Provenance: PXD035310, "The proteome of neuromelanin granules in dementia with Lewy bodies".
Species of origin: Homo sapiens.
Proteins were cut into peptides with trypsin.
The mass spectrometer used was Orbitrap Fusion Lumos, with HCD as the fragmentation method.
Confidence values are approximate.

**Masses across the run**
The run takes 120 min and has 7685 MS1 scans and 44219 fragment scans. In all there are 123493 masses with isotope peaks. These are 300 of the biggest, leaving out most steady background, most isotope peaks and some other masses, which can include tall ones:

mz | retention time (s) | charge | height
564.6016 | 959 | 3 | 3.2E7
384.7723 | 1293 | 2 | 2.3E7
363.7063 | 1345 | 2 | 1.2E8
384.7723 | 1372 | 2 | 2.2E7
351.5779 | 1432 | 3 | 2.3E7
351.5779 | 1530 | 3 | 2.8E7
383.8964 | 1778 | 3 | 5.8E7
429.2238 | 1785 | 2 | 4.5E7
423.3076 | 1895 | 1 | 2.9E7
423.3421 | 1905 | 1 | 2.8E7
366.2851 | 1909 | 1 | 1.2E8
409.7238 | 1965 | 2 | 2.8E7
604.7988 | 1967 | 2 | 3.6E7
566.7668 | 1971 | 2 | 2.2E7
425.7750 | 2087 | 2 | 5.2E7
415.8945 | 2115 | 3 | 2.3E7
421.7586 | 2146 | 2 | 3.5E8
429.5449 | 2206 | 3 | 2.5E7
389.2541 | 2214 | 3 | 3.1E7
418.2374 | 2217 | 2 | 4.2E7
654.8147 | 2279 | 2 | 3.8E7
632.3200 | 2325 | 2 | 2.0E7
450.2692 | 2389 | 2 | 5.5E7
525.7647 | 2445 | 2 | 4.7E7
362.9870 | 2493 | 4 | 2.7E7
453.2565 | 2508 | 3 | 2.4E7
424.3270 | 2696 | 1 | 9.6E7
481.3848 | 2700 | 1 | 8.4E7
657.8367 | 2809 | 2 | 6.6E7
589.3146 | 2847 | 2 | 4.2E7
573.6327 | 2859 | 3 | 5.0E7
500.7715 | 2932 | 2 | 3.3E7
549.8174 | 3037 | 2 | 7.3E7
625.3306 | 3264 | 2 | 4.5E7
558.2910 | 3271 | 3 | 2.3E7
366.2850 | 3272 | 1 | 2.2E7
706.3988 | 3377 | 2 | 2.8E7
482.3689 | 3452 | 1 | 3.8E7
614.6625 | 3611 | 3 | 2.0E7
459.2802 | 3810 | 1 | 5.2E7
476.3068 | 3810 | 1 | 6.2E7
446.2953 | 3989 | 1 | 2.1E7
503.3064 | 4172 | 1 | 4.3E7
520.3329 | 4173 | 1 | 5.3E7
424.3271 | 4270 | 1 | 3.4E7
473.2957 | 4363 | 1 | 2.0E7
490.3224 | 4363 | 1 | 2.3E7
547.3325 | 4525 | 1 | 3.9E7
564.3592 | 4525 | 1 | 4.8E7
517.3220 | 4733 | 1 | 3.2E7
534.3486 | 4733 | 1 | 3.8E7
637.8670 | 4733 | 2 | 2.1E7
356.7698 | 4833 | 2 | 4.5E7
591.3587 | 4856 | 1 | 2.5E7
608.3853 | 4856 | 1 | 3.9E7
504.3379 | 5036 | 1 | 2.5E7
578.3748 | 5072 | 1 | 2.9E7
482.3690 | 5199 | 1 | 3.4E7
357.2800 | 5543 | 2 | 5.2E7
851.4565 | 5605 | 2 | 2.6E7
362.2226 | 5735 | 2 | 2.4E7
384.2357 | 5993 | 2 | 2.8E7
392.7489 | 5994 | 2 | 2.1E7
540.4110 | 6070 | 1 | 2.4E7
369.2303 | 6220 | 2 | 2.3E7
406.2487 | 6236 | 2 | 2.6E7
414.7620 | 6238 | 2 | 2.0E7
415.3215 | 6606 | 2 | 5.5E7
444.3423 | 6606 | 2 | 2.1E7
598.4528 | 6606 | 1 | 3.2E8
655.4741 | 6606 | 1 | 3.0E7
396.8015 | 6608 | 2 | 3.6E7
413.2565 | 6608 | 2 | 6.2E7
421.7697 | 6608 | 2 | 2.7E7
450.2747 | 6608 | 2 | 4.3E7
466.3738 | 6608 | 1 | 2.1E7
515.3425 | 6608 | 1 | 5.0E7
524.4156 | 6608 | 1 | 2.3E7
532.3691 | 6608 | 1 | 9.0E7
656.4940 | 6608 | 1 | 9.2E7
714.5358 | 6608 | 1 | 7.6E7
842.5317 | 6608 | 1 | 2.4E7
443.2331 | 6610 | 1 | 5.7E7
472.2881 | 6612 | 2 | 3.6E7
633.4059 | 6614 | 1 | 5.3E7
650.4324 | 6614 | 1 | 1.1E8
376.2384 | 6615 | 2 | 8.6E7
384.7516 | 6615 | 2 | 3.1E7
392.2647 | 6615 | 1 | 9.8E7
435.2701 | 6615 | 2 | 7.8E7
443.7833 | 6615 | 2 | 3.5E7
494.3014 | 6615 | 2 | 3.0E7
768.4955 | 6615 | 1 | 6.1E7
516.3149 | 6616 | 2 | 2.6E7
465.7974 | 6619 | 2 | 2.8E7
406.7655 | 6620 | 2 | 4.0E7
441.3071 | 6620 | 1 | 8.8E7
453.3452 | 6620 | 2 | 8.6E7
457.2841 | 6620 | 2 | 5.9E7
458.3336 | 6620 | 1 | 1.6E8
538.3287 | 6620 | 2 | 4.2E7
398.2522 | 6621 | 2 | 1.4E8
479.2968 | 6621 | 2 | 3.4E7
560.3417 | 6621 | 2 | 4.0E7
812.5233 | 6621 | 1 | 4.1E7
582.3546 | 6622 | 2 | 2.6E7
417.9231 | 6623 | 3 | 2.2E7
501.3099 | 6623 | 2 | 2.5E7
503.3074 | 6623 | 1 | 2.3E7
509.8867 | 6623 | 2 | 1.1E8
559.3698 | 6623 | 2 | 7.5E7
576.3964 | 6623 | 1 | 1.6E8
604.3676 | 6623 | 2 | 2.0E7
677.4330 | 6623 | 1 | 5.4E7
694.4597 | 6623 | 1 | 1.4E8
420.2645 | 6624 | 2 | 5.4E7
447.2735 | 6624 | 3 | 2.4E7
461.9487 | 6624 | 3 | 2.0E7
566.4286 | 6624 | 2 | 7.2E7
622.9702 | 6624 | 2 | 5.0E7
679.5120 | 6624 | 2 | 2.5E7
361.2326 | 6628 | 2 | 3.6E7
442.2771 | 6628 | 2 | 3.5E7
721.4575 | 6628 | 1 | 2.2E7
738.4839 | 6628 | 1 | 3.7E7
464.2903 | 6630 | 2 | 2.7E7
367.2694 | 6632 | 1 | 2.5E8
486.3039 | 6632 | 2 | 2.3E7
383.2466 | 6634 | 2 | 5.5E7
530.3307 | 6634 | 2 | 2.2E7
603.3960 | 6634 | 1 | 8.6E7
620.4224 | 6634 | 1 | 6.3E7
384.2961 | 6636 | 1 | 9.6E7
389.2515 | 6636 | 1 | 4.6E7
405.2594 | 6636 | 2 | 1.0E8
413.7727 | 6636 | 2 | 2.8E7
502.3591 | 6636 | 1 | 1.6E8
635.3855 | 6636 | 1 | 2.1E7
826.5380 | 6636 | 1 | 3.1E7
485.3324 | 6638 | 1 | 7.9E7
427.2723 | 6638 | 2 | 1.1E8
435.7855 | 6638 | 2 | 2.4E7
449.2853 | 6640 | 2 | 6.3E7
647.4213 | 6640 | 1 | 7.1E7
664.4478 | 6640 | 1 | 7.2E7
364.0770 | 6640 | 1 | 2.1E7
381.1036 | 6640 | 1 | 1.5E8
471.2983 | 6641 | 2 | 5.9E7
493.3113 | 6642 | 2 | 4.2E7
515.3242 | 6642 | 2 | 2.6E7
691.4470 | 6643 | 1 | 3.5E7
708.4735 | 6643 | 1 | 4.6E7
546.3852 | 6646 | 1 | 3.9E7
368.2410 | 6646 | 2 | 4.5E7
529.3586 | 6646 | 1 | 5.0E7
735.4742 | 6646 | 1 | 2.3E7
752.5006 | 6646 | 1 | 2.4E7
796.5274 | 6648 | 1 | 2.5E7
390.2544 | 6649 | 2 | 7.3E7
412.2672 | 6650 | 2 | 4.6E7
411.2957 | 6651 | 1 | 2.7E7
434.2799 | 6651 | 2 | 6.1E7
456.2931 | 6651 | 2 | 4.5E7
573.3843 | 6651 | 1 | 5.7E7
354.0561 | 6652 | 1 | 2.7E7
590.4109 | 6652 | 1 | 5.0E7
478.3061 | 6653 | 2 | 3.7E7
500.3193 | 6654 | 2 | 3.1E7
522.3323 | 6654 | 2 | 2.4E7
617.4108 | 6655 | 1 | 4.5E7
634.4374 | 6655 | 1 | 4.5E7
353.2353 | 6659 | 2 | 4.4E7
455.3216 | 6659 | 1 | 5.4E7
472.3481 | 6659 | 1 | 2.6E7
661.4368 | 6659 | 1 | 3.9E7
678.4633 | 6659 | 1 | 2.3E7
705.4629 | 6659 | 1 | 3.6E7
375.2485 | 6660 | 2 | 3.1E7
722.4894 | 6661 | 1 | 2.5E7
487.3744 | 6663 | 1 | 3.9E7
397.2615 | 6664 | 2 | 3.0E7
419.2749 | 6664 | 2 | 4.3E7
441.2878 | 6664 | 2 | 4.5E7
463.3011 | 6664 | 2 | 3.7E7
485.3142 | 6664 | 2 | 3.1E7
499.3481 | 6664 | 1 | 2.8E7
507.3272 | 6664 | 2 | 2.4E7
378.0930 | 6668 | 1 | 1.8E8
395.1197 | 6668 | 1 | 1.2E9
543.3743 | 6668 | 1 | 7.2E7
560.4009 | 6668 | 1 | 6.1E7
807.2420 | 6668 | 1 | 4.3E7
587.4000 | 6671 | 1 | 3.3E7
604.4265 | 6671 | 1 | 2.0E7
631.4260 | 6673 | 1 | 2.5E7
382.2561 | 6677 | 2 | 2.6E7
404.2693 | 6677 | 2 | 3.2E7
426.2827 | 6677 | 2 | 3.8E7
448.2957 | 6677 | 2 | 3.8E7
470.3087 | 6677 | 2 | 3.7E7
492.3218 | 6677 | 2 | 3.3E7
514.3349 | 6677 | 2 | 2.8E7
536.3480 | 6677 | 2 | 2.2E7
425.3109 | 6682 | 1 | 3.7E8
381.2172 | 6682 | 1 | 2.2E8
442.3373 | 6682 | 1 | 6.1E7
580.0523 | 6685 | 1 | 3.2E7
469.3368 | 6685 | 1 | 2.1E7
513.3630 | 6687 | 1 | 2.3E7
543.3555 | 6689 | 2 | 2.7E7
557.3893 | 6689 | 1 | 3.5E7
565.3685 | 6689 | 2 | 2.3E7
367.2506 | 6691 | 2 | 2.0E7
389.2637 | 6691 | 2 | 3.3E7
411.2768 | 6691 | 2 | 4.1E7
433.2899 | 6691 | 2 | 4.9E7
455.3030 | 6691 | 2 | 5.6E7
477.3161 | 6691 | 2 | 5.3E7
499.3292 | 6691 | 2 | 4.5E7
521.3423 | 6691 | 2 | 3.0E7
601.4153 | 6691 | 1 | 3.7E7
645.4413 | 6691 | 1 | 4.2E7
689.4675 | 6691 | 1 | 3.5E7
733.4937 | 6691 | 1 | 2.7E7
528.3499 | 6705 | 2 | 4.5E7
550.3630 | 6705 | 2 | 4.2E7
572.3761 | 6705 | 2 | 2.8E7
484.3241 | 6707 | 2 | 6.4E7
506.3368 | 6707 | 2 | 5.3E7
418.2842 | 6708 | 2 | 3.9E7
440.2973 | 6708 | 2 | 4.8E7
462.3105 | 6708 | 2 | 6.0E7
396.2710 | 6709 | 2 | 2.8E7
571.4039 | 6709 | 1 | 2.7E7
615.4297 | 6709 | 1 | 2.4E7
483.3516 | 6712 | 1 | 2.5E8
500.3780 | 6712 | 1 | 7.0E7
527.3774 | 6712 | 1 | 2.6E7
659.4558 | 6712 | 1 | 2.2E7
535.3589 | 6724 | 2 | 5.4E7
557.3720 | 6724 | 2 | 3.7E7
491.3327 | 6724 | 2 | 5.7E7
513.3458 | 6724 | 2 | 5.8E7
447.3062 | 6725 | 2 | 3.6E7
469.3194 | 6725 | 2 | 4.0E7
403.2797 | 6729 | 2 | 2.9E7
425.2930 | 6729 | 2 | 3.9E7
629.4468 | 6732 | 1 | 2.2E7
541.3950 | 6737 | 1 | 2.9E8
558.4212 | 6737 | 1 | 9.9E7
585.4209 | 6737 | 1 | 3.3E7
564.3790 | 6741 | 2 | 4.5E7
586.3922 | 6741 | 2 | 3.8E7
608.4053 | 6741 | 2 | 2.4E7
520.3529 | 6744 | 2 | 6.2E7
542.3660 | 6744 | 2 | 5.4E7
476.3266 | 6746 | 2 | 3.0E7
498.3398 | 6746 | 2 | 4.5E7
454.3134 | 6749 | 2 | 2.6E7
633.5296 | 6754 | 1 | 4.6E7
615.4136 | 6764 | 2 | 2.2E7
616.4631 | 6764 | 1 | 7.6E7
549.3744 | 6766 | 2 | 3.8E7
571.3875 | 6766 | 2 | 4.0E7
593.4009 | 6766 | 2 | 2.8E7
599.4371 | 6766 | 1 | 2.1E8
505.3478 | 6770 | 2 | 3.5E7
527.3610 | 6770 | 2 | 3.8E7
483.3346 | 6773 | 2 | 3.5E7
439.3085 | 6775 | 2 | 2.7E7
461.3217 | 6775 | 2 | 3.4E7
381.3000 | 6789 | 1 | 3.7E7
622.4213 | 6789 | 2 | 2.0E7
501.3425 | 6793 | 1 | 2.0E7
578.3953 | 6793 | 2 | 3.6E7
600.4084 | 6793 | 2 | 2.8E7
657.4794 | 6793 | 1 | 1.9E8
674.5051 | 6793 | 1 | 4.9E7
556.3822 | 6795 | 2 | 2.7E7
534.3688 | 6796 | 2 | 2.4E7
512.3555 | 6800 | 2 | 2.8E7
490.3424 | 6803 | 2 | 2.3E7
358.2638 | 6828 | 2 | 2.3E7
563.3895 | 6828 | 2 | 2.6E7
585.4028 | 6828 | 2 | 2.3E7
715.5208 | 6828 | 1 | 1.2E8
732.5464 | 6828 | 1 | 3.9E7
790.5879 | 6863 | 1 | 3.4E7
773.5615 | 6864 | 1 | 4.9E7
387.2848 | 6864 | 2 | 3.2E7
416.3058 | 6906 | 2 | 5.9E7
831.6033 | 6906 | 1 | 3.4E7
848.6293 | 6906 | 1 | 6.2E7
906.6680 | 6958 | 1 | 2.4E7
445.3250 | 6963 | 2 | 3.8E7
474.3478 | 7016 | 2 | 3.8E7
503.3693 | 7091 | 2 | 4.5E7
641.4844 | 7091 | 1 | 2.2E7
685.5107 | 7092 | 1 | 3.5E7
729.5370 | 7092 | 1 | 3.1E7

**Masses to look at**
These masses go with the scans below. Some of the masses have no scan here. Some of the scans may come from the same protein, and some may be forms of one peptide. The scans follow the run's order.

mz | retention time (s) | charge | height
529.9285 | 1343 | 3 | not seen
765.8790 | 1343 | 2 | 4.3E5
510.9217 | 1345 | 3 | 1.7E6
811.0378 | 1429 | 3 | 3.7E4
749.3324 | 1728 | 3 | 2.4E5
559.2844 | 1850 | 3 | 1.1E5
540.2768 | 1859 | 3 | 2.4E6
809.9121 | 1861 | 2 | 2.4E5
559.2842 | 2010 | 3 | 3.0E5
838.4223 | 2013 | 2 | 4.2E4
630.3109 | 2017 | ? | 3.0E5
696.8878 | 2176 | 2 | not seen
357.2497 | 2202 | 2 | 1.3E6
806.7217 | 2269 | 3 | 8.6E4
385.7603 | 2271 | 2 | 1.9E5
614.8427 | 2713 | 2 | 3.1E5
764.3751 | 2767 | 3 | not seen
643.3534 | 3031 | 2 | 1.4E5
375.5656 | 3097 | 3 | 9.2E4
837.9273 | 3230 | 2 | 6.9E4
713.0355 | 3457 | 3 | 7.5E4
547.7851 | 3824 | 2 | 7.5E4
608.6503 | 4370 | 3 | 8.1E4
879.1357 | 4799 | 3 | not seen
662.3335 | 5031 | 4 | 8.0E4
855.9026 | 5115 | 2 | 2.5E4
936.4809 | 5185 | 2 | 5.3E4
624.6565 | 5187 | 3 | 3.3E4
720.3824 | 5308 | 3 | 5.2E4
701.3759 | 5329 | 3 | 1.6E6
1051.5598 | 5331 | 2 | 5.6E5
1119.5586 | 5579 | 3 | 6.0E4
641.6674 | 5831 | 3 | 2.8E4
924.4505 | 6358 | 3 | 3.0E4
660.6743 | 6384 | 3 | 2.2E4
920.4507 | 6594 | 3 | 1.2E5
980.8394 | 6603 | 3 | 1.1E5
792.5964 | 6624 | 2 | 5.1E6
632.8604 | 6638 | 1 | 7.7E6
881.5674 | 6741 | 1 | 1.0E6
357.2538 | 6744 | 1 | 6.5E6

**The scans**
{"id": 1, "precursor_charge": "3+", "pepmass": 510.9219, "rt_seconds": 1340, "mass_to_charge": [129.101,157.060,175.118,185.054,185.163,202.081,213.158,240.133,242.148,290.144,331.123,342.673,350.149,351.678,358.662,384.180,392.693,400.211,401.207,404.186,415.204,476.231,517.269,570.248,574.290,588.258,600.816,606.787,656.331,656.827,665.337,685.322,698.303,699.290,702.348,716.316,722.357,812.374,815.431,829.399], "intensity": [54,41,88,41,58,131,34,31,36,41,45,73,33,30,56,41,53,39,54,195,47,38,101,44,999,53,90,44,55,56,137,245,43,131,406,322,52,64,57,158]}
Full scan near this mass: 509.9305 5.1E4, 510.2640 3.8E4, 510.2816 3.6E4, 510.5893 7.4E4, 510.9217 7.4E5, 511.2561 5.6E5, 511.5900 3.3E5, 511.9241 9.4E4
Rank 1: SNEKEQLQGLNDR
Certainty: 99%
Labelled peaks: 574.290 [y5]; 702.348 [y6]; 716.316 [b6]; 685.322 [y6-NH3]; 404.186 [y3]; 829.399 [b7]; 665.337 [y11++]; 202.081 [b2]; 699.290 [b6-NH3]; 517.269 [y4]; 600.816 [y10++]; 175.118 [y1]; 342.673 [y6-H2O++]; 812.374 [b7-NH3]; 815.431 [y7]; 656.827 [y11-NH3++]; 358.662 [b6++]; 656.331 [y11-H2O++]; 588.258 [b5]; 722.357 [y12++]; 415.204 [b7++]; 331.123 [b3]; 570.248 [b5-H2O]; 698.303 [b6-H2O]; 290.144 [y2]; 185.054 [b2-NH3]; 242.148 [internal QL]; 350.149 [b6-NH3++]; 351.678 [y6++]

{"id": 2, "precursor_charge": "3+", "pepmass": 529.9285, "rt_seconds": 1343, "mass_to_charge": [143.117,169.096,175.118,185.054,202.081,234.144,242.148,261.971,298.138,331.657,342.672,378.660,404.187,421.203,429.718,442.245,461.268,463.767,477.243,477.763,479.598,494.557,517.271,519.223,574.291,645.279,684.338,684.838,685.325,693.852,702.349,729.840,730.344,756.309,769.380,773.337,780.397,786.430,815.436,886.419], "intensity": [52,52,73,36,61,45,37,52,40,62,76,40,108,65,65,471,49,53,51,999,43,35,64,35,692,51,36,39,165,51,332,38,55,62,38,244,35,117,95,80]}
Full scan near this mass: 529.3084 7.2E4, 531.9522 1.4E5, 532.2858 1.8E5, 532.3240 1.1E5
Rank 1: SNEK(cam)EQLQGLNDR
Certainty: 25%
Other candidates: SNEKE(cam)QLQGLNDR (25%); SNE(cam)KEQLQGLNDR (25%)
Same sequence; the site is what is uncertain.
Labelled peaks (first sequence): 574.291 [y5]; 702.349 [y6]; 773.337 [b6]; 685.325 [y6-NH3]; 404.187 [y3]; 815.436 [y7]; 886.419 [b7]; 342.672 [y6-H2O++]; 175.118 [y1]; 517.271 [y4]; 756.309 [b6-NH3]; 202.081 [b2]; 693.852 [y11++]; 645.279 [b5]; 378.660 [b6-NH3++]; 684.838 [y11-H2O++]; 242.148 [internal QL]; 684.338 [y6-H2O]; 185.054 [b2-NH3]

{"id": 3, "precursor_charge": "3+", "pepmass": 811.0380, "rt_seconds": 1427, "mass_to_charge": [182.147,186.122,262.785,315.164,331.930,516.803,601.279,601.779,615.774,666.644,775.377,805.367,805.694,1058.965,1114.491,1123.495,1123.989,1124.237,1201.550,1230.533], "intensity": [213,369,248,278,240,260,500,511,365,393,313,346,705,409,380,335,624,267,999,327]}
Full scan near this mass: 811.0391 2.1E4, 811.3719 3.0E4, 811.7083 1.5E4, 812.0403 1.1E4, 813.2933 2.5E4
Rank 1: (cam)-KEAAEEKEEEPEAEEEEVAAK
Certainty: 25%
Other candidates: K(cam)EAAEEKEEEPEAEEEEVAAK (15%)
Same sequence; the site is what is uncertain.
Labelled peaks (first sequence): 1201.550 [y11]; 1123.989 [y20++ isotope]; 601.779 [y11++ isotope]; 601.279 [y11++]; 1058.965 [y19++]; 1114.491 [y20-H2O++]; 186.122 [b1]; 615.774 [b10++]; 1123.495 [y20++]; 1230.533 [b10]; 775.377 [y7]; 315.164 [b2]

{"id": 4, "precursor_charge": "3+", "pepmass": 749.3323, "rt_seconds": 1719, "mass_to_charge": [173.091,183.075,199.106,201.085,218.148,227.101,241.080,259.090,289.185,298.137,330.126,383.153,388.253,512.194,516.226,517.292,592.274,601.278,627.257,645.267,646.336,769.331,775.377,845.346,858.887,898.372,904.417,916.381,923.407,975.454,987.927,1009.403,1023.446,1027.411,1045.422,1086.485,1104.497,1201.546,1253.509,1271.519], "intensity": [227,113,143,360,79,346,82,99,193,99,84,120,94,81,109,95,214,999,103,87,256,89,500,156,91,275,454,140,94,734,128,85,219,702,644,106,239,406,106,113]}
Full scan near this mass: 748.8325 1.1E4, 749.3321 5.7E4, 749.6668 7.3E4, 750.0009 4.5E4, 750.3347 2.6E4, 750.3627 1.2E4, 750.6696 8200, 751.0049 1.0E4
Rank 1: EAAEEKEEEPEAEEEEVAAK
Certainty: 99%
Labelled peaks: 601.278 [y11++]; 975.454 [y9]; 1027.411 [b9-H2O]; 1045.422 [b9]; 775.377 [y7]; 904.417 [y8]; 1201.546 [y11]; 201.085 [b2]; 227.101 [internal EP]; 898.372 [b8-H2O]; 646.336 [y6]; 1104.497 [y10]; 173.091 [a2]; 1023.446 [y18++]; 592.274 [y11-H2O++]; 289.185 [y3]; 199.106 [internal EP-CO]; 916.381 [b8]; 987.927 [y17++]; 383.153 [b4-H2O]; 183.075 [b2-H2O]; 1271.519 [b11]; 516.226 [internal EEKE]; 1253.509 [b11-H2O]; 1086.485 [y10-H2O]; 627.257 [b11-H2O++]; 259.090 [internal EE]; 298.137 [internal PEA]; 517.292 [y5]; 923.407 [y16++]; 388.253 [y4]; 858.887 [y15++]; 769.331 [b7-H2O]; 330.126 [internal AEE]; 241.080 [internal EE-H2O]; 512.194 [b5-H2O]; 218.148 [y2]

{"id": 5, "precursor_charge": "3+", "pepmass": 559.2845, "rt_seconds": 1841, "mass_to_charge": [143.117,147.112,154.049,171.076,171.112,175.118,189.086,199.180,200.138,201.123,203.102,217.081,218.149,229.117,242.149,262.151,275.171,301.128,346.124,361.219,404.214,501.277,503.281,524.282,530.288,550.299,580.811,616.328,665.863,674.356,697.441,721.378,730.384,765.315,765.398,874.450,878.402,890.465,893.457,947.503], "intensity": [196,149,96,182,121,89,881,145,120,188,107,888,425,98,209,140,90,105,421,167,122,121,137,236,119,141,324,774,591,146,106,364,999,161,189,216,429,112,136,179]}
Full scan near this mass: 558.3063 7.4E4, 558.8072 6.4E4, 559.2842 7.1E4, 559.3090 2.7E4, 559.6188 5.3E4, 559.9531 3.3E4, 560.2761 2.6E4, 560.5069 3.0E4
Rank 1: SEEVATK(cam)EELVADAK
Certainty: 85%
Labelled peaks: 730.384 [y13++]; 217.081 [b2]; 189.086 [a2]; 616.328 [y11++]; 665.863 [y12++]; 218.149 [y2]; 346.124 [b3]; 721.378 [y13-H2O++]; 580.811 [y10++]; 874.450 [y8]; 143.117 [internal VA-CO]; 201.123 [y2-NH3]; 147.112 [y1]; 503.281 [y5]; 404.214 [y4]; 171.112 [internal VA]; 200.138 [y2-H2O]; 530.288 [y9++]; 229.117 [internal EV]

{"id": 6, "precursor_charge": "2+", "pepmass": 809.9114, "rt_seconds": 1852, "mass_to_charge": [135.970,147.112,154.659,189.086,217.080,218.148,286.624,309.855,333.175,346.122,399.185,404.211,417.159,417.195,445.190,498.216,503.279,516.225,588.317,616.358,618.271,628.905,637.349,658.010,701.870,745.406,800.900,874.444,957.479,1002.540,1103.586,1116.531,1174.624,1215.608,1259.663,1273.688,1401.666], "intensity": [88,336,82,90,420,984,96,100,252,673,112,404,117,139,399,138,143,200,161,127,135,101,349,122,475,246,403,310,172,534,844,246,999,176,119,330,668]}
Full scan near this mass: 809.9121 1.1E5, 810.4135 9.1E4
Compared with scan 5, the neutral mass is about 57.02 Da lighter. The peaks in common include that scan's b2, b3, y1, y2, y4, y5 and y8. Moved by the same mass, divided by the ion's charge: that scan's y12++ to 637.349, y13++ to 701.870.
Rank 1: SEEVATKEELVADAK
Certainty: 99%
Labelled peaks: 1174.624 [y11]; 218.148 [y2]; 1103.586 [y10]; 346.122 [b3]; 1401.666 [b13]; 1002.540 [y9]; 701.870 [y13++]; 217.080 [b2]; 404.211 [y4]; 800.900 [p-H2O++]; 445.190 [b4]; 637.349 [y12++]; 147.112 [y1]; 1273.688 [y12]; 874.444 [y8]; 333.175 [y3]; 745.406 [y7]; 1116.531 [b10]; 516.225 [b5]; 1215.608 [b11]; 503.279 [y5]; 417.195 [a4]; 498.216 [b5-H2O]; 616.358 [y6]; 189.086 [a2]

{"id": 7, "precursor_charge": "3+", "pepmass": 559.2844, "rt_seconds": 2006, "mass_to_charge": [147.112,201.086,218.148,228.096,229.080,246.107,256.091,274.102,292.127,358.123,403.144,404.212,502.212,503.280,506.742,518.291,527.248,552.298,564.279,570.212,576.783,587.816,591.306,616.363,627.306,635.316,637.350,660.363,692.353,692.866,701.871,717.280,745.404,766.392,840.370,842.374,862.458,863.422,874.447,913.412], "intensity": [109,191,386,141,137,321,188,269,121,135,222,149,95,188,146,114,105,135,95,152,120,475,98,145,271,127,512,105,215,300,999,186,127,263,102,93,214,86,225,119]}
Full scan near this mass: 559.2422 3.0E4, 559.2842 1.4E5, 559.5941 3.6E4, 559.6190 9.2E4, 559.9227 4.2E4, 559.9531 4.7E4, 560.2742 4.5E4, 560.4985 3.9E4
The same precursor as scan 5, but 3 min later. A modification may sit on another residue here, which would move the fragments between the two sites. Recurring here: scan 5's y1, y2, y4, y5 and y8.
Rank 1: (cam)-SEEVATKEELVADAK
Certainty: 85%
Labelled peaks: 701.871 [y13++]; 637.350 [y12++]; 587.816 [y11++]; 218.148 [y2]; 246.107 [a2]; 692.866 [y13-H2O++]; 274.102 [b2]; 766.392 [y14++]; 874.447 [y8]; 403.144 [b3]; 503.280 [y5]; 256.091 [b2-H2O]; 404.212 [y4]; 616.363 [y6]; 552.298 [y10++]; 745.404 [y7]; 147.112 [y1]; 502.212 [b4]

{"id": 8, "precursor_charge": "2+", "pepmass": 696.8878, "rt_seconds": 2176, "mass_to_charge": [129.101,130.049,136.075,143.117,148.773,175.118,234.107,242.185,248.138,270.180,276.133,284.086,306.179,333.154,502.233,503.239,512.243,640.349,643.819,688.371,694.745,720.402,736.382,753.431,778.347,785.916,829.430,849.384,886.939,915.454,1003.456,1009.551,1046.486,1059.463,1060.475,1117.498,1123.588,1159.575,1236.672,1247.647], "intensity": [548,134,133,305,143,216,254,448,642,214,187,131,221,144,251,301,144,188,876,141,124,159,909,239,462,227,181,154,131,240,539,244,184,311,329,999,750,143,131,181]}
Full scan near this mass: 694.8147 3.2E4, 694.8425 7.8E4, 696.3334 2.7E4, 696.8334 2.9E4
Rank 1: (cam)-VLNQQLTNHIR
Certainty: 70%
Labelled peaks: 1123.588 [y9]; 129.101 [a1]; 242.185 [a2]; 1009.551 [y8]; 753.431 [b6]; 175.118 [y1]; 270.180 [b2]; 640.349 [b5]; 688.371 [p-NH3++]; 1236.672 [y10]

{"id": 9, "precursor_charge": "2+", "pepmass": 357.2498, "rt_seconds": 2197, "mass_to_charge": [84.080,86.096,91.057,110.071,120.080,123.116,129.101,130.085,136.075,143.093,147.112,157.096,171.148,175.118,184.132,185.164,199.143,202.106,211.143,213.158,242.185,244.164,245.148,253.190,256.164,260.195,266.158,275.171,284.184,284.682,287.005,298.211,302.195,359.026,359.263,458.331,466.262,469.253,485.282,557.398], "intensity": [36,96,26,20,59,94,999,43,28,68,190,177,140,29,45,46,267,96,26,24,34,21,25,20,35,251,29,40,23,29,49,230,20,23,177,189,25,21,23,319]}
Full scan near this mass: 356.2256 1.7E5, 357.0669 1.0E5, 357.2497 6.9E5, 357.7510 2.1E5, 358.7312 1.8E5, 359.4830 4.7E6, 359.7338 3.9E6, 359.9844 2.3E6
Rank 1: GVVVVIK
Certainty: 99%
Labelled peaks: 129.101 [a2]; 557.398 [y5]; 199.143 [internal VV]; 260.195 [y2]; 298.211 [internal VVV]; 147.112 [y1]; 458.331 [y4]; 359.263 [y3]; 157.096 [b2]; 171.148 [internal VV-CO]; 86.096 [immonium L/I]; 185.164 [internal VI-CO]; 130.085 [y1-NH3]; 84.080 [immonium K-NH3]; 256.164 [b3]; 242.185 [y2-H2O]; 213.158 [internal VI]

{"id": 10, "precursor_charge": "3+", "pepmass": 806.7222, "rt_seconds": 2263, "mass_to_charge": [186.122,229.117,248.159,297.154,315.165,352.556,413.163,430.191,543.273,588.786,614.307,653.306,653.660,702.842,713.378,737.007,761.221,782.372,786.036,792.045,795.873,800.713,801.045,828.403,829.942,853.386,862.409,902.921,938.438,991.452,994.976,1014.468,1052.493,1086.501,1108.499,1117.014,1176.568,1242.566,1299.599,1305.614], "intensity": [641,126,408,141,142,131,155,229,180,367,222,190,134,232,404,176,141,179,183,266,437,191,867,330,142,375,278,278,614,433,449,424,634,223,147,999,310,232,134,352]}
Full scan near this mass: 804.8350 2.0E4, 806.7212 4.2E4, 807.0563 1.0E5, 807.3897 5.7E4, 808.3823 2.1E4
Rank 1: K(cm)EDIAVNGEVEGKEEVEQETK
Certainty: 40%
Labelled peaks: 801.045 [p-NH3+++]; 186.122 [internal GK]; 795.873 [y14++]; 991.452 [y8]; 1014.468 [b9]; 248.159 [y2]; 588.786 [y10++]; 1305.614 [y11]; 828.403 [b7]; 1176.568 [y10]; 862.409 [y7]; 702.842 [y12++]; 1242.566 [b11]; 800.713 [p-H2O+++]; 653.306 [y11++]; 413.163 [b3-H2O]; 315.165 [internal EGK]; 297.154 [internal EGK-H2O]; 1299.599 [b12]; 229.117 [internal DI]

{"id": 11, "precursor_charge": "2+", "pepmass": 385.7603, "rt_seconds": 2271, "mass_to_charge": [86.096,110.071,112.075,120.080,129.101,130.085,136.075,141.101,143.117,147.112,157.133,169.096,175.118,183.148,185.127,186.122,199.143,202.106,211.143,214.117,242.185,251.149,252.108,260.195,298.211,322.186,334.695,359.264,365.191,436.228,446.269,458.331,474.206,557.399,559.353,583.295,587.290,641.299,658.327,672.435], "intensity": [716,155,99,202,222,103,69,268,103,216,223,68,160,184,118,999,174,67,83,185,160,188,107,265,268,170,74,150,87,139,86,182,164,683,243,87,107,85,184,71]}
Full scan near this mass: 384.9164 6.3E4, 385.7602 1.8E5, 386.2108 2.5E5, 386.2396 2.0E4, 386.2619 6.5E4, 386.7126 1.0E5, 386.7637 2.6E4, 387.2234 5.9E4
Compared with scan 9, this peptide measures about 57.02 Da heavier. Recurring here: scan 9's y1, y2, y3, y4 and y5. Shifted by that mass: that scan's b2 to 214.117.
Rank 1: (cam)-GVVVVIK
Certainty: 70%
Labelled peaks: 186.122 [a2]; 86.096 [immonium L/I]; 557.399 [y5]; 298.211 [internal VVV]; 260.195 [y2]; 129.101 [y1-H2O]; 147.112 [y1]; 214.117 [b2]; 458.331 [y4]; 199.143 [internal VV]; 242.185 [y2-H2O]; 359.264 [y3]; 130.085 [y1-NH3]

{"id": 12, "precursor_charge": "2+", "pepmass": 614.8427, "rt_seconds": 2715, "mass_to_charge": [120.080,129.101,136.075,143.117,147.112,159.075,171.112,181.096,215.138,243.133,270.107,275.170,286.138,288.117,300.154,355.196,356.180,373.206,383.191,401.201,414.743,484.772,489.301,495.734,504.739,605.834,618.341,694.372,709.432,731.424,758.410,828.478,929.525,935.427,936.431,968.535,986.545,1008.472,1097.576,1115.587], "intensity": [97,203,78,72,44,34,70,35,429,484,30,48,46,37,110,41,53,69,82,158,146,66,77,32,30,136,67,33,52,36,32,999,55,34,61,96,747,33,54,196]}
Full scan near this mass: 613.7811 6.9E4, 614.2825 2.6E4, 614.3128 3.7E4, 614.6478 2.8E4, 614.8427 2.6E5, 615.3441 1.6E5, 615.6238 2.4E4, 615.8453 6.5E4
Rank 1: IEGTPLETIQK
Certainty: 99%
Labelled peaks: 828.478 [y7]; 986.545 [y9]; 243.133 [b2]; 215.138 [a2]; 129.101 [y1-H2O]; 1115.587 [y10]; 401.201 [b4]; 414.743 [y7++]; 605.834 [p-H2O++]; 300.154 [b3]; 968.535 [y9-H2O]; 383.191 [b4-H2O]; 489.301 [y4]; 373.206 [a4]; 618.341 [y5]; 484.772 [y9-H2O++]; 929.525 [y8]; 1097.576 [y10-H2O]; 275.170 [y2]; 147.112 [y1]; 288.117 [internal EGT]; 731.424 [y6]; 159.075 [internal GT]; 270.107 [internal EGT-H2O]

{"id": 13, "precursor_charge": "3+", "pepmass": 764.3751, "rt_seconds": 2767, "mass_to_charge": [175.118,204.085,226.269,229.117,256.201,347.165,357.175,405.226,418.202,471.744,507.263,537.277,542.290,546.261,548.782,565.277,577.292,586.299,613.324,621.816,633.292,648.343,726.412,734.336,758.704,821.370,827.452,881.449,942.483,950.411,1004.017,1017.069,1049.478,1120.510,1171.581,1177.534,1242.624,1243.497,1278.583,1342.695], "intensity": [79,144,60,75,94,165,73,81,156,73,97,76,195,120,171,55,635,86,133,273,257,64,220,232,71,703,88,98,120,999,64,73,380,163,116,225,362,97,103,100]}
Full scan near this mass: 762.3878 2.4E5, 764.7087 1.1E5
Rank 1: no reliable match

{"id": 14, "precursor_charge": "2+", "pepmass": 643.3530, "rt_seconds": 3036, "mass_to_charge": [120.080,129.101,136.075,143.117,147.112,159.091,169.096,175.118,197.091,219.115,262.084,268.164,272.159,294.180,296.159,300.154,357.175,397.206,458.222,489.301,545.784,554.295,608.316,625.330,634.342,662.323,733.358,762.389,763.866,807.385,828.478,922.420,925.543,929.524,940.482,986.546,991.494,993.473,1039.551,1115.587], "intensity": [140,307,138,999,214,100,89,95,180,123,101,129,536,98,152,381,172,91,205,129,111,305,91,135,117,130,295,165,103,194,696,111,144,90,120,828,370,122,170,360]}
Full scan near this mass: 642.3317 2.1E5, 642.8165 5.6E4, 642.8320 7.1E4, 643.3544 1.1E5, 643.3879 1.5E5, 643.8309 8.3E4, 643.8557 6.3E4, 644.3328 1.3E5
Compared with scan 12, this peptide measures about 57.02 Da heavier. Shared peaks include that scan's y1, y4, y7, y8, y9 and y10. Moved by the same mass: that scan's b2 to 300.154, b3 to 357.175, b4 to 458.222.
Rank 1: (cam)-IEGTPLETIQK
Certainty: 75%
Labelled peaks: 143.117 [a1]; 986.546 [y9]; 828.478 [y7]; 272.159 [a2]; 300.154 [b2]; 1115.587 [y10]; 129.101 [y1-H2O]; 147.112 [y1]; 458.222 [b4]; 357.175 [b3]; 489.301 [y4]; 634.342 [p-H2O++]; 929.524 [y8]

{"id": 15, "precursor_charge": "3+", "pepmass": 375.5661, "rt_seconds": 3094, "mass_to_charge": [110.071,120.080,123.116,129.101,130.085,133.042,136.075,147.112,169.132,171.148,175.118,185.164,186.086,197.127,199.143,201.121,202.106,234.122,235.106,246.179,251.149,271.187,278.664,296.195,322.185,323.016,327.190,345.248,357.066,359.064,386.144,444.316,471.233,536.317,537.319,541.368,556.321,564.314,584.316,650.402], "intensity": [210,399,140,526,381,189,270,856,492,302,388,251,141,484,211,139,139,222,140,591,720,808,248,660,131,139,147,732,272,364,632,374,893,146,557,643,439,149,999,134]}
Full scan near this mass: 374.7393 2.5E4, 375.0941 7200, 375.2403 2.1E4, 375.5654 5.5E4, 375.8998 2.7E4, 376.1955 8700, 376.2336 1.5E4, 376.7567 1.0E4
Rank 1: LHYGLPVVVK
Certainty: 99%
Labelled peaks: 584.316 [b5]; 471.233 [b4]; 147.112 [y1]; 271.187 [y5++]; 345.248 [y3]; 251.149 [b2]; 296.195 [internal PVV]; 541.368 [y5]; 246.179 [y2]; 129.101 [y1-H2O]; 169.132 [internal PV-CO]; 197.127 [internal PV]; 556.321 [a5]; 130.085 [y1-NH3]; 444.316 [y4]; 171.148 [internal VV-CO]; 136.075 [immonium Y]; 199.143 [internal VV]; 110.071 [immonium H]

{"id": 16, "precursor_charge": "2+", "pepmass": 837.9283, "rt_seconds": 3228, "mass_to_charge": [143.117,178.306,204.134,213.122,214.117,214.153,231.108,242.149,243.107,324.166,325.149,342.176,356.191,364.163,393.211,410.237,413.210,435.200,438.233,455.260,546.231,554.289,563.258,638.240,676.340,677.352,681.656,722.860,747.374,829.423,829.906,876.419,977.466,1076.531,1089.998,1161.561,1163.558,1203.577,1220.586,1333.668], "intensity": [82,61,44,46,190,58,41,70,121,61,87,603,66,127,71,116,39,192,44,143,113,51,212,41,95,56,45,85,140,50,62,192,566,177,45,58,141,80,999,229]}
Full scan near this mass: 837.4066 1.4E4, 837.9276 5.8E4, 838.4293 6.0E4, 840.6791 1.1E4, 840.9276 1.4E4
Rank 1: no confident match

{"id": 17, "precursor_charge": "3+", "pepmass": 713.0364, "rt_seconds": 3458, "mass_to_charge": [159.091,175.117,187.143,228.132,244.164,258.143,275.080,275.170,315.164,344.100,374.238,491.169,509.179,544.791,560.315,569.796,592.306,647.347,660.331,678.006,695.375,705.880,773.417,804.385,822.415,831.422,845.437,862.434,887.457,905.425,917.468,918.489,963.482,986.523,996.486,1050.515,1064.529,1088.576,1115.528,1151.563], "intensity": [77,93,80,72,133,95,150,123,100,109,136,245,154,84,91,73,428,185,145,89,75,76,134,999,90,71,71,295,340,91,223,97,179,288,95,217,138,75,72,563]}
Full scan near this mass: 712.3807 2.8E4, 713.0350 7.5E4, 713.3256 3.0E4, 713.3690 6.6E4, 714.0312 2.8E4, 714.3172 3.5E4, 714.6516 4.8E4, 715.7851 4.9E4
Rank 1: (cam)-KPTEFIGGVTSTSQSWVQK
Certainty: 55%
Other candidates: K(cam)PTEFIGGVTSTSQSWVQK (5%); KPTE(cam)FIGGVTSTSQSWVQK (5%)
Same sequence; the site is what is uncertain.
Labelled peaks (first sequence): 1151.563 [y10]; 887.457 [b8]; 862.434 [y7]; 986.523 [b9]; 1050.515 [y9]; 647.347 [y5]; 963.482 [y8]; 660.331 [b5]; 374.238 [y3]; 773.417 [b6]; 275.170 [y2]; 315.164 [internal GGVT]; 258.143 [y2-NH3]; 560.315 [y4]; 159.091 [immonium W]; 228.132 [internal VQ]

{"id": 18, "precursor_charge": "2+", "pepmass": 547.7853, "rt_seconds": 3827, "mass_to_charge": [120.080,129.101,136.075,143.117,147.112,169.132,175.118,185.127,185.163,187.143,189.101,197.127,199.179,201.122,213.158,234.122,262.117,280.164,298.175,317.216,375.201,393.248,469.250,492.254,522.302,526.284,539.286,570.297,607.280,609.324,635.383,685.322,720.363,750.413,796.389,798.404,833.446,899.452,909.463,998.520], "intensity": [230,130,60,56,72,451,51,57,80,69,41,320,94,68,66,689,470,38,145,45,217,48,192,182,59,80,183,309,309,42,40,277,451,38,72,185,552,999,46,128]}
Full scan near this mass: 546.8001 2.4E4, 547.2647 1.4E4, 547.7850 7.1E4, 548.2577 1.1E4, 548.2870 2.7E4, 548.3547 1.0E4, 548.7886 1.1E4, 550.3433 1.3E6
Rank 1: (cam)-GFLIDGYPR
Certainty: 70%
Labelled peaks: 234.122 [a2]; 833.446 [y7]; 262.117 [b2]; 720.363 [y6]; 607.280 [y5]; 120.080 [immonium F]; 375.201 [b3]; 492.254 [y4]; 136.075 [immonium Y]; 175.118 [y1]

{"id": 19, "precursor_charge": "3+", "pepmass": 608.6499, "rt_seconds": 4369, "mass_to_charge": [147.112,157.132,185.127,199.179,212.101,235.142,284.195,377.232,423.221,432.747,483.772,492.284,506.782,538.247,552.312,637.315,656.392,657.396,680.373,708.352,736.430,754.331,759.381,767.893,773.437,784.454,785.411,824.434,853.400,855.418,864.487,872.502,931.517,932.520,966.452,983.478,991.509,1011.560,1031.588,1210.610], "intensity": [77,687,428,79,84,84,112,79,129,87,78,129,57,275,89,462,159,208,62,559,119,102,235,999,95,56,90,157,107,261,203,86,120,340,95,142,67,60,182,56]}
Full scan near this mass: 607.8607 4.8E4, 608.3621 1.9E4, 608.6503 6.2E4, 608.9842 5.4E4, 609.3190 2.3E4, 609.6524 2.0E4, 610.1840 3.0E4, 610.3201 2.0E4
Rank 1: ALLQM(cam)VQQFAVDFEK
Certainty: 25%
Labelled peaks: 157.132 [a2]; 708.352 [y6]; 637.315 [y5]; 185.127 [b2]; 538.247 [y4]; 855.418 [y7]; 824.434 [b7-NH3]; 983.478 [y8]; 423.221 [y3]; 966.452 [y8-NH3]; 147.112 [y1]; 1210.610 [y10]

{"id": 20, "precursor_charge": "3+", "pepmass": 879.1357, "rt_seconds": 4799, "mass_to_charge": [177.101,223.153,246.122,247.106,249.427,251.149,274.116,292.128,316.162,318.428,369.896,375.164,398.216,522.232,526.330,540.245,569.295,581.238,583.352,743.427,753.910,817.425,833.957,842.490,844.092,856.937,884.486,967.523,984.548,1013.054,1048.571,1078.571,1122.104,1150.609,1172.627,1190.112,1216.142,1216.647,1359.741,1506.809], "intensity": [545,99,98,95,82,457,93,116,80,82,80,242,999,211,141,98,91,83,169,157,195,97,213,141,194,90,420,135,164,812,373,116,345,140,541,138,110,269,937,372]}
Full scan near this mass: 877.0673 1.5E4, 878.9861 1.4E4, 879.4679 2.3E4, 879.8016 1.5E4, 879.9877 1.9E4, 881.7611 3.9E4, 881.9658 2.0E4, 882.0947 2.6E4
Rank 1: (cam)-FSTFAGSITGPLYTHRPPITISSK
Certainty: 35%
Labelled peaks: 1013.054 [y19++]; 177.101 [a1]; 1172.627 [y22++]; 884.486 [y16++]; 1048.571 [y20++]; 1122.104 [y21++]; 1216.647 [y23++ isotope]; 375.164 [b3-H2O]; 833.957 [y15++]; 522.232 [b4-H2O]; 984.548 [y18++]; 842.490 [y8]; 292.128 [b2]; 1216.142 [y23++]; 540.245 [b4]; 274.116 [b2-H2O]

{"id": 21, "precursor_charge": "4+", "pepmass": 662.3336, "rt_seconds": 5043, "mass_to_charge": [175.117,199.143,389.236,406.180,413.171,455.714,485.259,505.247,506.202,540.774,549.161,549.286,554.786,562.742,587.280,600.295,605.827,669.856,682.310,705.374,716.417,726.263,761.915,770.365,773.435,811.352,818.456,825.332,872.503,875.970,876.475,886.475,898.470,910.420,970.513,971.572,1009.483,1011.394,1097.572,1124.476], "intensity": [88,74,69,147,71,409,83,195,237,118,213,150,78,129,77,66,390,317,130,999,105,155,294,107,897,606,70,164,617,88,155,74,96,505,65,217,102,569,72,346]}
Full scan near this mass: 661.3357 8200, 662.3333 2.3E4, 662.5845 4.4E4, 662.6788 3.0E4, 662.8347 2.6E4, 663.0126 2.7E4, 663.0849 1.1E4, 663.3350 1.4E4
Rank 1: SNHEEEVADLLAQIQASH(cam)ITVER
Certainty: 55%
Other candidates: SNHEEEVADLLAQIQASHITVE(cam)R (15%)
Same sequence; the site is what is uncertain.
Labelled peaks (first sequence): 705.374 [y12++]; 1011.394 [b9]; 605.827 [y10++]; 1124.476 [b10]; 669.856 [y11++]; 761.915 [y13++]; 506.202 [b9++]; 825.332 [b7]; 726.263 [b6]; 876.475 [y15++ isotope]; 549.286 [y9++]; 562.742 [b10++]; 540.774 [y9-NH3++]; 898.470 [y7]; 875.970 [y15++]; 175.117 [y1]; 485.259 [y8++]; 1097.572 [y9]; 413.171 [b7++]; 818.456 [y14++]

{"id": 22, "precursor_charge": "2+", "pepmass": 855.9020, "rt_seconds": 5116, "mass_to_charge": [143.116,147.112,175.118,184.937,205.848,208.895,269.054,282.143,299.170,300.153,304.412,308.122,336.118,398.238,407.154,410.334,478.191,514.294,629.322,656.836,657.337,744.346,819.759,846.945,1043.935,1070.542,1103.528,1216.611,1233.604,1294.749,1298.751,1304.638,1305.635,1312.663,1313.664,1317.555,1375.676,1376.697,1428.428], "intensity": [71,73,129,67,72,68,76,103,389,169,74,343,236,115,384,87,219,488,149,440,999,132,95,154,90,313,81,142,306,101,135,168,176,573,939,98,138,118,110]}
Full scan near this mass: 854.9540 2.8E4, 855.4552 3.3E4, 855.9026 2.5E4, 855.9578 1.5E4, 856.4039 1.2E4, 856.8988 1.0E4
Rank 1: (cam)-DYAAYNVLDDPELR
Certainty: 60%
Other candidates: D(cam)YAAYNVLDDPELR (10%)
Same sequence; the site is what is uncertain.
Labelled peaks (first sequence): 514.294 [y4]; 407.154 [b3]; 308.122 [a2]; 1070.542 [y9]; 1233.604 [y10]; 336.118 [b2]; 478.191 [b4]; 1305.635 [y11 isotope]; 1304.638 [y11]; 629.322 [y5]; 1375.676 [y12]; 744.346 [y6]; 175.118 [y1]

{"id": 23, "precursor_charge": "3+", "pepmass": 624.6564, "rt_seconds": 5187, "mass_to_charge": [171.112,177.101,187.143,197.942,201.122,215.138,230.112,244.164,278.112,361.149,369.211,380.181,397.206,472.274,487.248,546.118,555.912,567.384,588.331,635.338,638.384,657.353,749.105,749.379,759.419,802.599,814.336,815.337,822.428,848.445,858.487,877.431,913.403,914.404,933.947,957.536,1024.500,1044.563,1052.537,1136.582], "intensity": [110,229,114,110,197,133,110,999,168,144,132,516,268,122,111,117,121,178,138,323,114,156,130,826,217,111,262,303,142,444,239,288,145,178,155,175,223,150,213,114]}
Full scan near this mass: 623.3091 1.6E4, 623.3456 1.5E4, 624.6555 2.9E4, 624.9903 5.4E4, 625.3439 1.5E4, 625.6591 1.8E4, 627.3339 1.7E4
Rank 1: ITGQSLGYGFVNYIDPK
Certainty: 99%
Labelled peaks: 244.164 [y2]; 749.379 [y6]; 848.445 [y7]; 635.338 [y5]; 877.431 [b9]; 1024.500 [b10]; 1052.537 [y9]; 201.122 [internal SL]; 278.112 [internal NY]; 657.353 [b7]; 215.138 [b2]; 472.274 [y4]; 187.143 [a2]; 487.248 [b5]; 171.112 [internal LG]

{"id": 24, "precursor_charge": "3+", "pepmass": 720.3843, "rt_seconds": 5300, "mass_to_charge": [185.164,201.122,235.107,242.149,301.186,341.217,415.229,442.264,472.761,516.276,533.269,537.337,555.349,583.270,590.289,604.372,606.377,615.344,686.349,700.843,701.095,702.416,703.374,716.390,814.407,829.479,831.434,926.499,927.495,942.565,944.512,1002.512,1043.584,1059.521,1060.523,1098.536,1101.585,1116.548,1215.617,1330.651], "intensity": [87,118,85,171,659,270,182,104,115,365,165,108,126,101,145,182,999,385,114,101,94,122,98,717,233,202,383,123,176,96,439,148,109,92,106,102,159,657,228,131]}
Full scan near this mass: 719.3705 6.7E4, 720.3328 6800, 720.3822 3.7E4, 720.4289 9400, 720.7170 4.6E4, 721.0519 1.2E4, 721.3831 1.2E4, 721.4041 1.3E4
Rank 1: none found

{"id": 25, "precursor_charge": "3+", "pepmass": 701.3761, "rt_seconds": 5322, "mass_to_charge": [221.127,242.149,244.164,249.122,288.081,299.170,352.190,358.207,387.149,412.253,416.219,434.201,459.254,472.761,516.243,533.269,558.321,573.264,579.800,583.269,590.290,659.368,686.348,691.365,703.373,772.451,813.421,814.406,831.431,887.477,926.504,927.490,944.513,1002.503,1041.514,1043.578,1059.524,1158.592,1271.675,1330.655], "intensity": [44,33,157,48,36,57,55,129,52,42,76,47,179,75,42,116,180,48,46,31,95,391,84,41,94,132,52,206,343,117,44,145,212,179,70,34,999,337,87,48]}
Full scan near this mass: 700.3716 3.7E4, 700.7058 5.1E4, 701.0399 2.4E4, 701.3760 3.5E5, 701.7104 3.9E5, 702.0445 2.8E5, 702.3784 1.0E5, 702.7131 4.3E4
Rank 1: FTANVGIQIVGDDLTVTNPK
Certainty: 99%
Labelled peaks: 1059.524 [y10]; 659.368 [y6]; 831.431 [b8]; 1158.592 [y11]; 944.513 [b9]; 814.406 [b8-NH3]; 558.321 [y5]; 459.254 [y4]; 1002.503 [y9]; 244.164 [y2]; 927.490 [y18++]; 772.451 [y7]; 358.207 [y3]; 887.477 [y8]; 533.269 [b5]; 590.290 [b6]; 703.373 [b7]; 1271.675 [y12]; 686.348 [b7-NH3]; 1041.514 [y10-H2O]; 299.170 [internal GIQ]; 387.149 [internal VGDD]; 813.421 [b8-H2O]; 573.264 [b6-NH3]; 249.122 [b2]; 1330.655 [b13]; 434.201 [b4]; 579.800 [y11++]; 926.504 [b9-H2O]; 221.127 [a2]; 516.243 [b5-NH3]; 412.253 [internal GIQI]; 691.365 [y13-H2O++]; 288.081 [internal GDD]; 1043.578 [b10]; 242.149 [internal IQ]

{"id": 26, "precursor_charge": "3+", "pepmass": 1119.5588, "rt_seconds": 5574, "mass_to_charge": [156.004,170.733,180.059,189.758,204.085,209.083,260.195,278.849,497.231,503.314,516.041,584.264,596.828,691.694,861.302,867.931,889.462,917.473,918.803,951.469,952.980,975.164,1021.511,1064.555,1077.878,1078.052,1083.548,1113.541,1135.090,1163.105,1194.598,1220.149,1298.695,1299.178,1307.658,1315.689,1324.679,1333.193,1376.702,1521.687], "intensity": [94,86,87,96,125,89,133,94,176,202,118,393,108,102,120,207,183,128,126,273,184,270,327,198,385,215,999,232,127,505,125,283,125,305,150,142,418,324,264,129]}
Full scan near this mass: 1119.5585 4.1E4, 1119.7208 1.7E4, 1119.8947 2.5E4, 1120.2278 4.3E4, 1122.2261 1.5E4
Rank 1: no peptide assigned

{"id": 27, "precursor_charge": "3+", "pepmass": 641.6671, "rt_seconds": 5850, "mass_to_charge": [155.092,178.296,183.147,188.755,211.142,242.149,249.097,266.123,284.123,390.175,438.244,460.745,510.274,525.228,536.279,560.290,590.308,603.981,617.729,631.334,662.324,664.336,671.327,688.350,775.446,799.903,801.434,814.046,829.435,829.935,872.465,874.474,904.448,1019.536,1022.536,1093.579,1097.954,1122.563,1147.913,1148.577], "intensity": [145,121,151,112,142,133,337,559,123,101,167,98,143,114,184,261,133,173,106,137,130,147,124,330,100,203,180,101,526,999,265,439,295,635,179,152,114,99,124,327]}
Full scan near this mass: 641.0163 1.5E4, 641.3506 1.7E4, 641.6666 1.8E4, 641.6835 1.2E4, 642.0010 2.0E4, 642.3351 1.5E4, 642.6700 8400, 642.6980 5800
Rank 1: HQPADLLEFALQHFTR
Certainty: 99%
Labelled peaks: 829.935 [y14++ isotope]; 1019.536 [y8]; 266.123 [b2]; 829.435 [y14++]; 249.097 [b2-NH3]; 688.350 [y5]; 1148.577 [y9]; 904.448 [b8]; 872.465 [y7]; 560.290 [y4]; 801.434 [y6]; 510.274 [y8++]; 631.334 [y10++]; 242.149 [internal LQ]; 662.324 [b6]; 671.327 [y5-NH3]; 284.123 [internal PAD]; 1122.563 [b10]

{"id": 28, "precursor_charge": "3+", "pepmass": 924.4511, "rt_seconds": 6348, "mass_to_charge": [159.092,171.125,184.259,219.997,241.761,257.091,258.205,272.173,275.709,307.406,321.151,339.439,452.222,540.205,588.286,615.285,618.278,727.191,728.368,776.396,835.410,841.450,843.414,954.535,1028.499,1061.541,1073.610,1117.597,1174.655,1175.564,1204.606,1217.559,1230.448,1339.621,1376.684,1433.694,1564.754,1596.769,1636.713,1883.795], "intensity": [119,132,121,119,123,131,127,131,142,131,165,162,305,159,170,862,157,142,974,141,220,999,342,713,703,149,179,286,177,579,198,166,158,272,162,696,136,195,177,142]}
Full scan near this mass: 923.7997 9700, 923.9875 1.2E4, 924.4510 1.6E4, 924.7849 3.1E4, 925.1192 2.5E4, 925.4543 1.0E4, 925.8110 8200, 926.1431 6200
Rank 1: VPVDPATYGQFYGGDSYIILYNYR
Certainty: 90%
Labelled peaks: 841.450 [y6]; 728.368 [y5]; 615.285 [y4]; 954.535 [y7]; 1028.499 [b10]; 1433.694 [y12]; 1175.564 [b11]; 843.414 [b8]; 452.222 [y3]; 1117.597 [y8]; 1596.769 [y13]; 1636.713 [b16-H2O]; 321.151 [y2-NH3]; 1376.684 [y11]

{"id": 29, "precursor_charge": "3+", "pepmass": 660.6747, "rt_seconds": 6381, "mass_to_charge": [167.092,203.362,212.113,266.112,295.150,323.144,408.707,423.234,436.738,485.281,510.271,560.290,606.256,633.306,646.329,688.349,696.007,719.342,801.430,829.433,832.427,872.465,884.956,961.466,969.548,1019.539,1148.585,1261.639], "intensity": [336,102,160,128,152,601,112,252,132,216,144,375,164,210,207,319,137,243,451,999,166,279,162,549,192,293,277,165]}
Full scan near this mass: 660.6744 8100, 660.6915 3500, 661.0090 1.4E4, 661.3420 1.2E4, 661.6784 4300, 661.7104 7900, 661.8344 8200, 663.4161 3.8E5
Rank 1: H(cam)QPADLLEFALQHFTR
Certainty: 40%
Other candidates: (cam)-HQPADLLEFALQHFTR (30%)
Same sequence; the site is what is uncertain.
Labelled peaks (first sequence): 829.433 [y14++]; 323.144 [b2]; 961.466 [b8]; 801.430 [y6]; 560.290 [y4]; 167.092 [a1]; 688.349 [y5]; 1019.539 [y8]; 872.465 [y7]; 1148.585 [y9]; 423.234 [y3]; 719.342 [b6]; 832.427 [b7]; 606.256 [b5]; 884.956 [y15-NH3++]; 295.150 [a2]; 510.271 [y8++]; 436.738 [y7++]

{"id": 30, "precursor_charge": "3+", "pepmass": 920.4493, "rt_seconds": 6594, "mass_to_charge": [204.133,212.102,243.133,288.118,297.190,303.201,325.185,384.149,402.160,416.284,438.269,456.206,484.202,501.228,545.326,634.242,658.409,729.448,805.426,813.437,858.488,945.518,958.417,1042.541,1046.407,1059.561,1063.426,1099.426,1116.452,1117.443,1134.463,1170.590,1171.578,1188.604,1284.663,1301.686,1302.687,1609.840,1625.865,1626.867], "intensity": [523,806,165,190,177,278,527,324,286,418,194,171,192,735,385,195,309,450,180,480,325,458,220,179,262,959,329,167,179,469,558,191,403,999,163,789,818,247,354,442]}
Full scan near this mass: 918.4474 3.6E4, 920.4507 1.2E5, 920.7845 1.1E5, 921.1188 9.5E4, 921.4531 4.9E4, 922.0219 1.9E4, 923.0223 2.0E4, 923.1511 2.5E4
Rank 1: unidentified

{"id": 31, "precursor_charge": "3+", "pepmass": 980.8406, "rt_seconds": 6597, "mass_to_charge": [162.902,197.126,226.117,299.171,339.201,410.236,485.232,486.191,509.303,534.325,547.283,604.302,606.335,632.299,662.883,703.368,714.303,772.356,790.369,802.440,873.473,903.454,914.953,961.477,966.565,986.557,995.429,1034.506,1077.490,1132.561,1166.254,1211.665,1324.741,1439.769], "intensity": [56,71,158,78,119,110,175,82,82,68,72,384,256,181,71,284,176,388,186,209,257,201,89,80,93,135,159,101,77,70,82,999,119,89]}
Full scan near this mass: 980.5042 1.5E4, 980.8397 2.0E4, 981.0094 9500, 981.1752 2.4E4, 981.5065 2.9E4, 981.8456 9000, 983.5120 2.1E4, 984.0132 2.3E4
Rank 1: (cam)-LQDAFSAIGQNADLDLPQIAVVGGQSAGK
Certainty: 75%
Labelled peaks: 1211.665 [y13]; 772.356 [b7-H2O]; 604.302 [y7]; 703.368 [y8]; 873.473 [y10]; 606.335 [y13++]; 802.440 [y9]; 903.454 [b8]; 790.369 [b7]; 632.299 [b5]; 485.232 [b4]; 226.117 [internal PQ]; 986.557 [y11]; 1324.741 [y14]; 339.201 [internal LPQ]; 410.236 [internal PQIA]; 1439.769 [y15]; 509.303 [internal PQIAV]; 299.171 [b2]; 547.283 [y6]; 662.883 [y14++]

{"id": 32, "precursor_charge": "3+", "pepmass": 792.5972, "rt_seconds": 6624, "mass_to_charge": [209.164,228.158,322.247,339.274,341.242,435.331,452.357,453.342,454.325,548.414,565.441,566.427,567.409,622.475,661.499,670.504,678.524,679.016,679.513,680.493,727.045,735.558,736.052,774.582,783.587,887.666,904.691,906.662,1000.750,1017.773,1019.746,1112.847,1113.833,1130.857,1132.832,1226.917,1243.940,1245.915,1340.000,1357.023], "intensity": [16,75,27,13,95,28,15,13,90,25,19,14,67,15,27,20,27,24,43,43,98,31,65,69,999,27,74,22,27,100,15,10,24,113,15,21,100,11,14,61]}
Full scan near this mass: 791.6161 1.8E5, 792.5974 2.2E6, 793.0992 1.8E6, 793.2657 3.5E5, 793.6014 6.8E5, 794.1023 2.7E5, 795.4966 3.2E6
Rank 1: no reliable match

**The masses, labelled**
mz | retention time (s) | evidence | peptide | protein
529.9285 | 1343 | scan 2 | SNEK(cam)EQLQGLNDR (only a guess) | NEFM, if the peptide is right
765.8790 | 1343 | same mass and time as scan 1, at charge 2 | SNEKEQLQGLNDR | NEFM
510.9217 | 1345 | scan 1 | SNEKEQLQGLNDR | NEFM
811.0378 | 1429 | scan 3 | (cam)-KEAAEEKEEEPEAEEEEVAAK (only a guess) | NEFM, if the peptide is right
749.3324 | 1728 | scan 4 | EAAEEKEEEPEAEEEEVAAK | NEFM
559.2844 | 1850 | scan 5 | SEEVATK(cam)EELVADAK | NEFM
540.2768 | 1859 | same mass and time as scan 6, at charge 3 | SEEVATKEELVADAK | NEFM
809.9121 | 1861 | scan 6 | SEEVATKEELVADAK | NEFM
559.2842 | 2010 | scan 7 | (cam)-SEEVATKEELVADAK | NEFM
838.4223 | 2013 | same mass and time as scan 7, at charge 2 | (cam)-SEEVATKEELVADAK | NEFM
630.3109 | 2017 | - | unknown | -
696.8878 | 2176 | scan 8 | (cam)-VLNQQLTNHIR (uncertain) | DNM1 (or a close relative), if the peptide is right
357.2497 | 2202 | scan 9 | GVVVVIK | RPL28
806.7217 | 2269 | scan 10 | K(cm)EDIAVNGEVEGKEEVEQETK (only a guess) | NEFM, if the peptide is right
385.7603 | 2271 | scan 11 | (cam)-GVVVVIK (uncertain) | RPL28, if the peptide is right
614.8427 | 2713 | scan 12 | IEGTPLETIQK | NDUFB3
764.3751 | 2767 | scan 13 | unknown | -
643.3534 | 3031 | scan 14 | (cam)-IEGTPLETIQK (uncertain) | NDUFB3, if the peptide is right
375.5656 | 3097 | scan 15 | LHYGLPVVVK | CTNNB1
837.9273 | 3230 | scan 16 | unknown | -
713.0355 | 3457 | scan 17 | (cam)-KPTEFIGGVTSTSQSWVQK (uncertain) | EPB41L3, if the peptide is right
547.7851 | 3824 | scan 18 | (cam)-GFLIDGYPR (uncertain) | AK1 (or a close relative), if the peptide is right
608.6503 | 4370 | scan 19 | ALLQM(cam)VQQFAVDFEK (only a guess) | DNM1 (or a close relative), if the peptide is right
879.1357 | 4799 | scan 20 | (cam)-FSTFAGSITGPLYTHRPPITISSK (only a guess) | NEFM, if the peptide is right
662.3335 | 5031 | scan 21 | SNHEEEVADLLAQIQASH(cam)ITVER (uncertain) | NEFM, if the peptide is right
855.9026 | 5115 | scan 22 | (cam)-DYAAYNVLDDPELR (uncertain) | GLRX5, if the peptide is right
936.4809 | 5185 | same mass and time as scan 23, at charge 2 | ITGQSLGYGFVNYIDPK | ELAVL2 (or a close relative)
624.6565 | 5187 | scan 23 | ITGQSLGYGFVNYIDPK | ELAVL2 (or a close relative)
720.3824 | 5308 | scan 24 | unknown | -
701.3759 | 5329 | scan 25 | FTANVGIQIVGDDLTVTNPK | ENO2
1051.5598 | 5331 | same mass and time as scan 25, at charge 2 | FTANVGIQIVGDDLTVTNPK | ENO2
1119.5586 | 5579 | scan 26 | unknown | -
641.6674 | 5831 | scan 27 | HQPADLLEFALQHFTR | PRKAR2B
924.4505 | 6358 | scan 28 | VPVDPATYGQFYGGDSYIILYNYR | GSN
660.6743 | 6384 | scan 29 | H(cam)QPADLLEFALQHFTR (only a guess) | PRKAR2B, if the peptide is right
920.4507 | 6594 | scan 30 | unknown | -
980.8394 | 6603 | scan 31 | (cam)-LQDAFSAIGQNADLDLPQIAVVGGQSAGK (uncertain) | DNM1, if the peptide is right
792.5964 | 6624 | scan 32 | unknown | -
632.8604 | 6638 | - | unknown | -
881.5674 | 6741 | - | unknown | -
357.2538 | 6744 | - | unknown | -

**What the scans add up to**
- Scans 1, 4, 5, 6 and 7: 3 peptides of Neurofilament medium polypeptide (NEFM, P07197). These scans cover residues 99-111, 490-509 and 592-606 of its 916 residues. Scans 2, 3, 10, 20 and 21 may belong here too.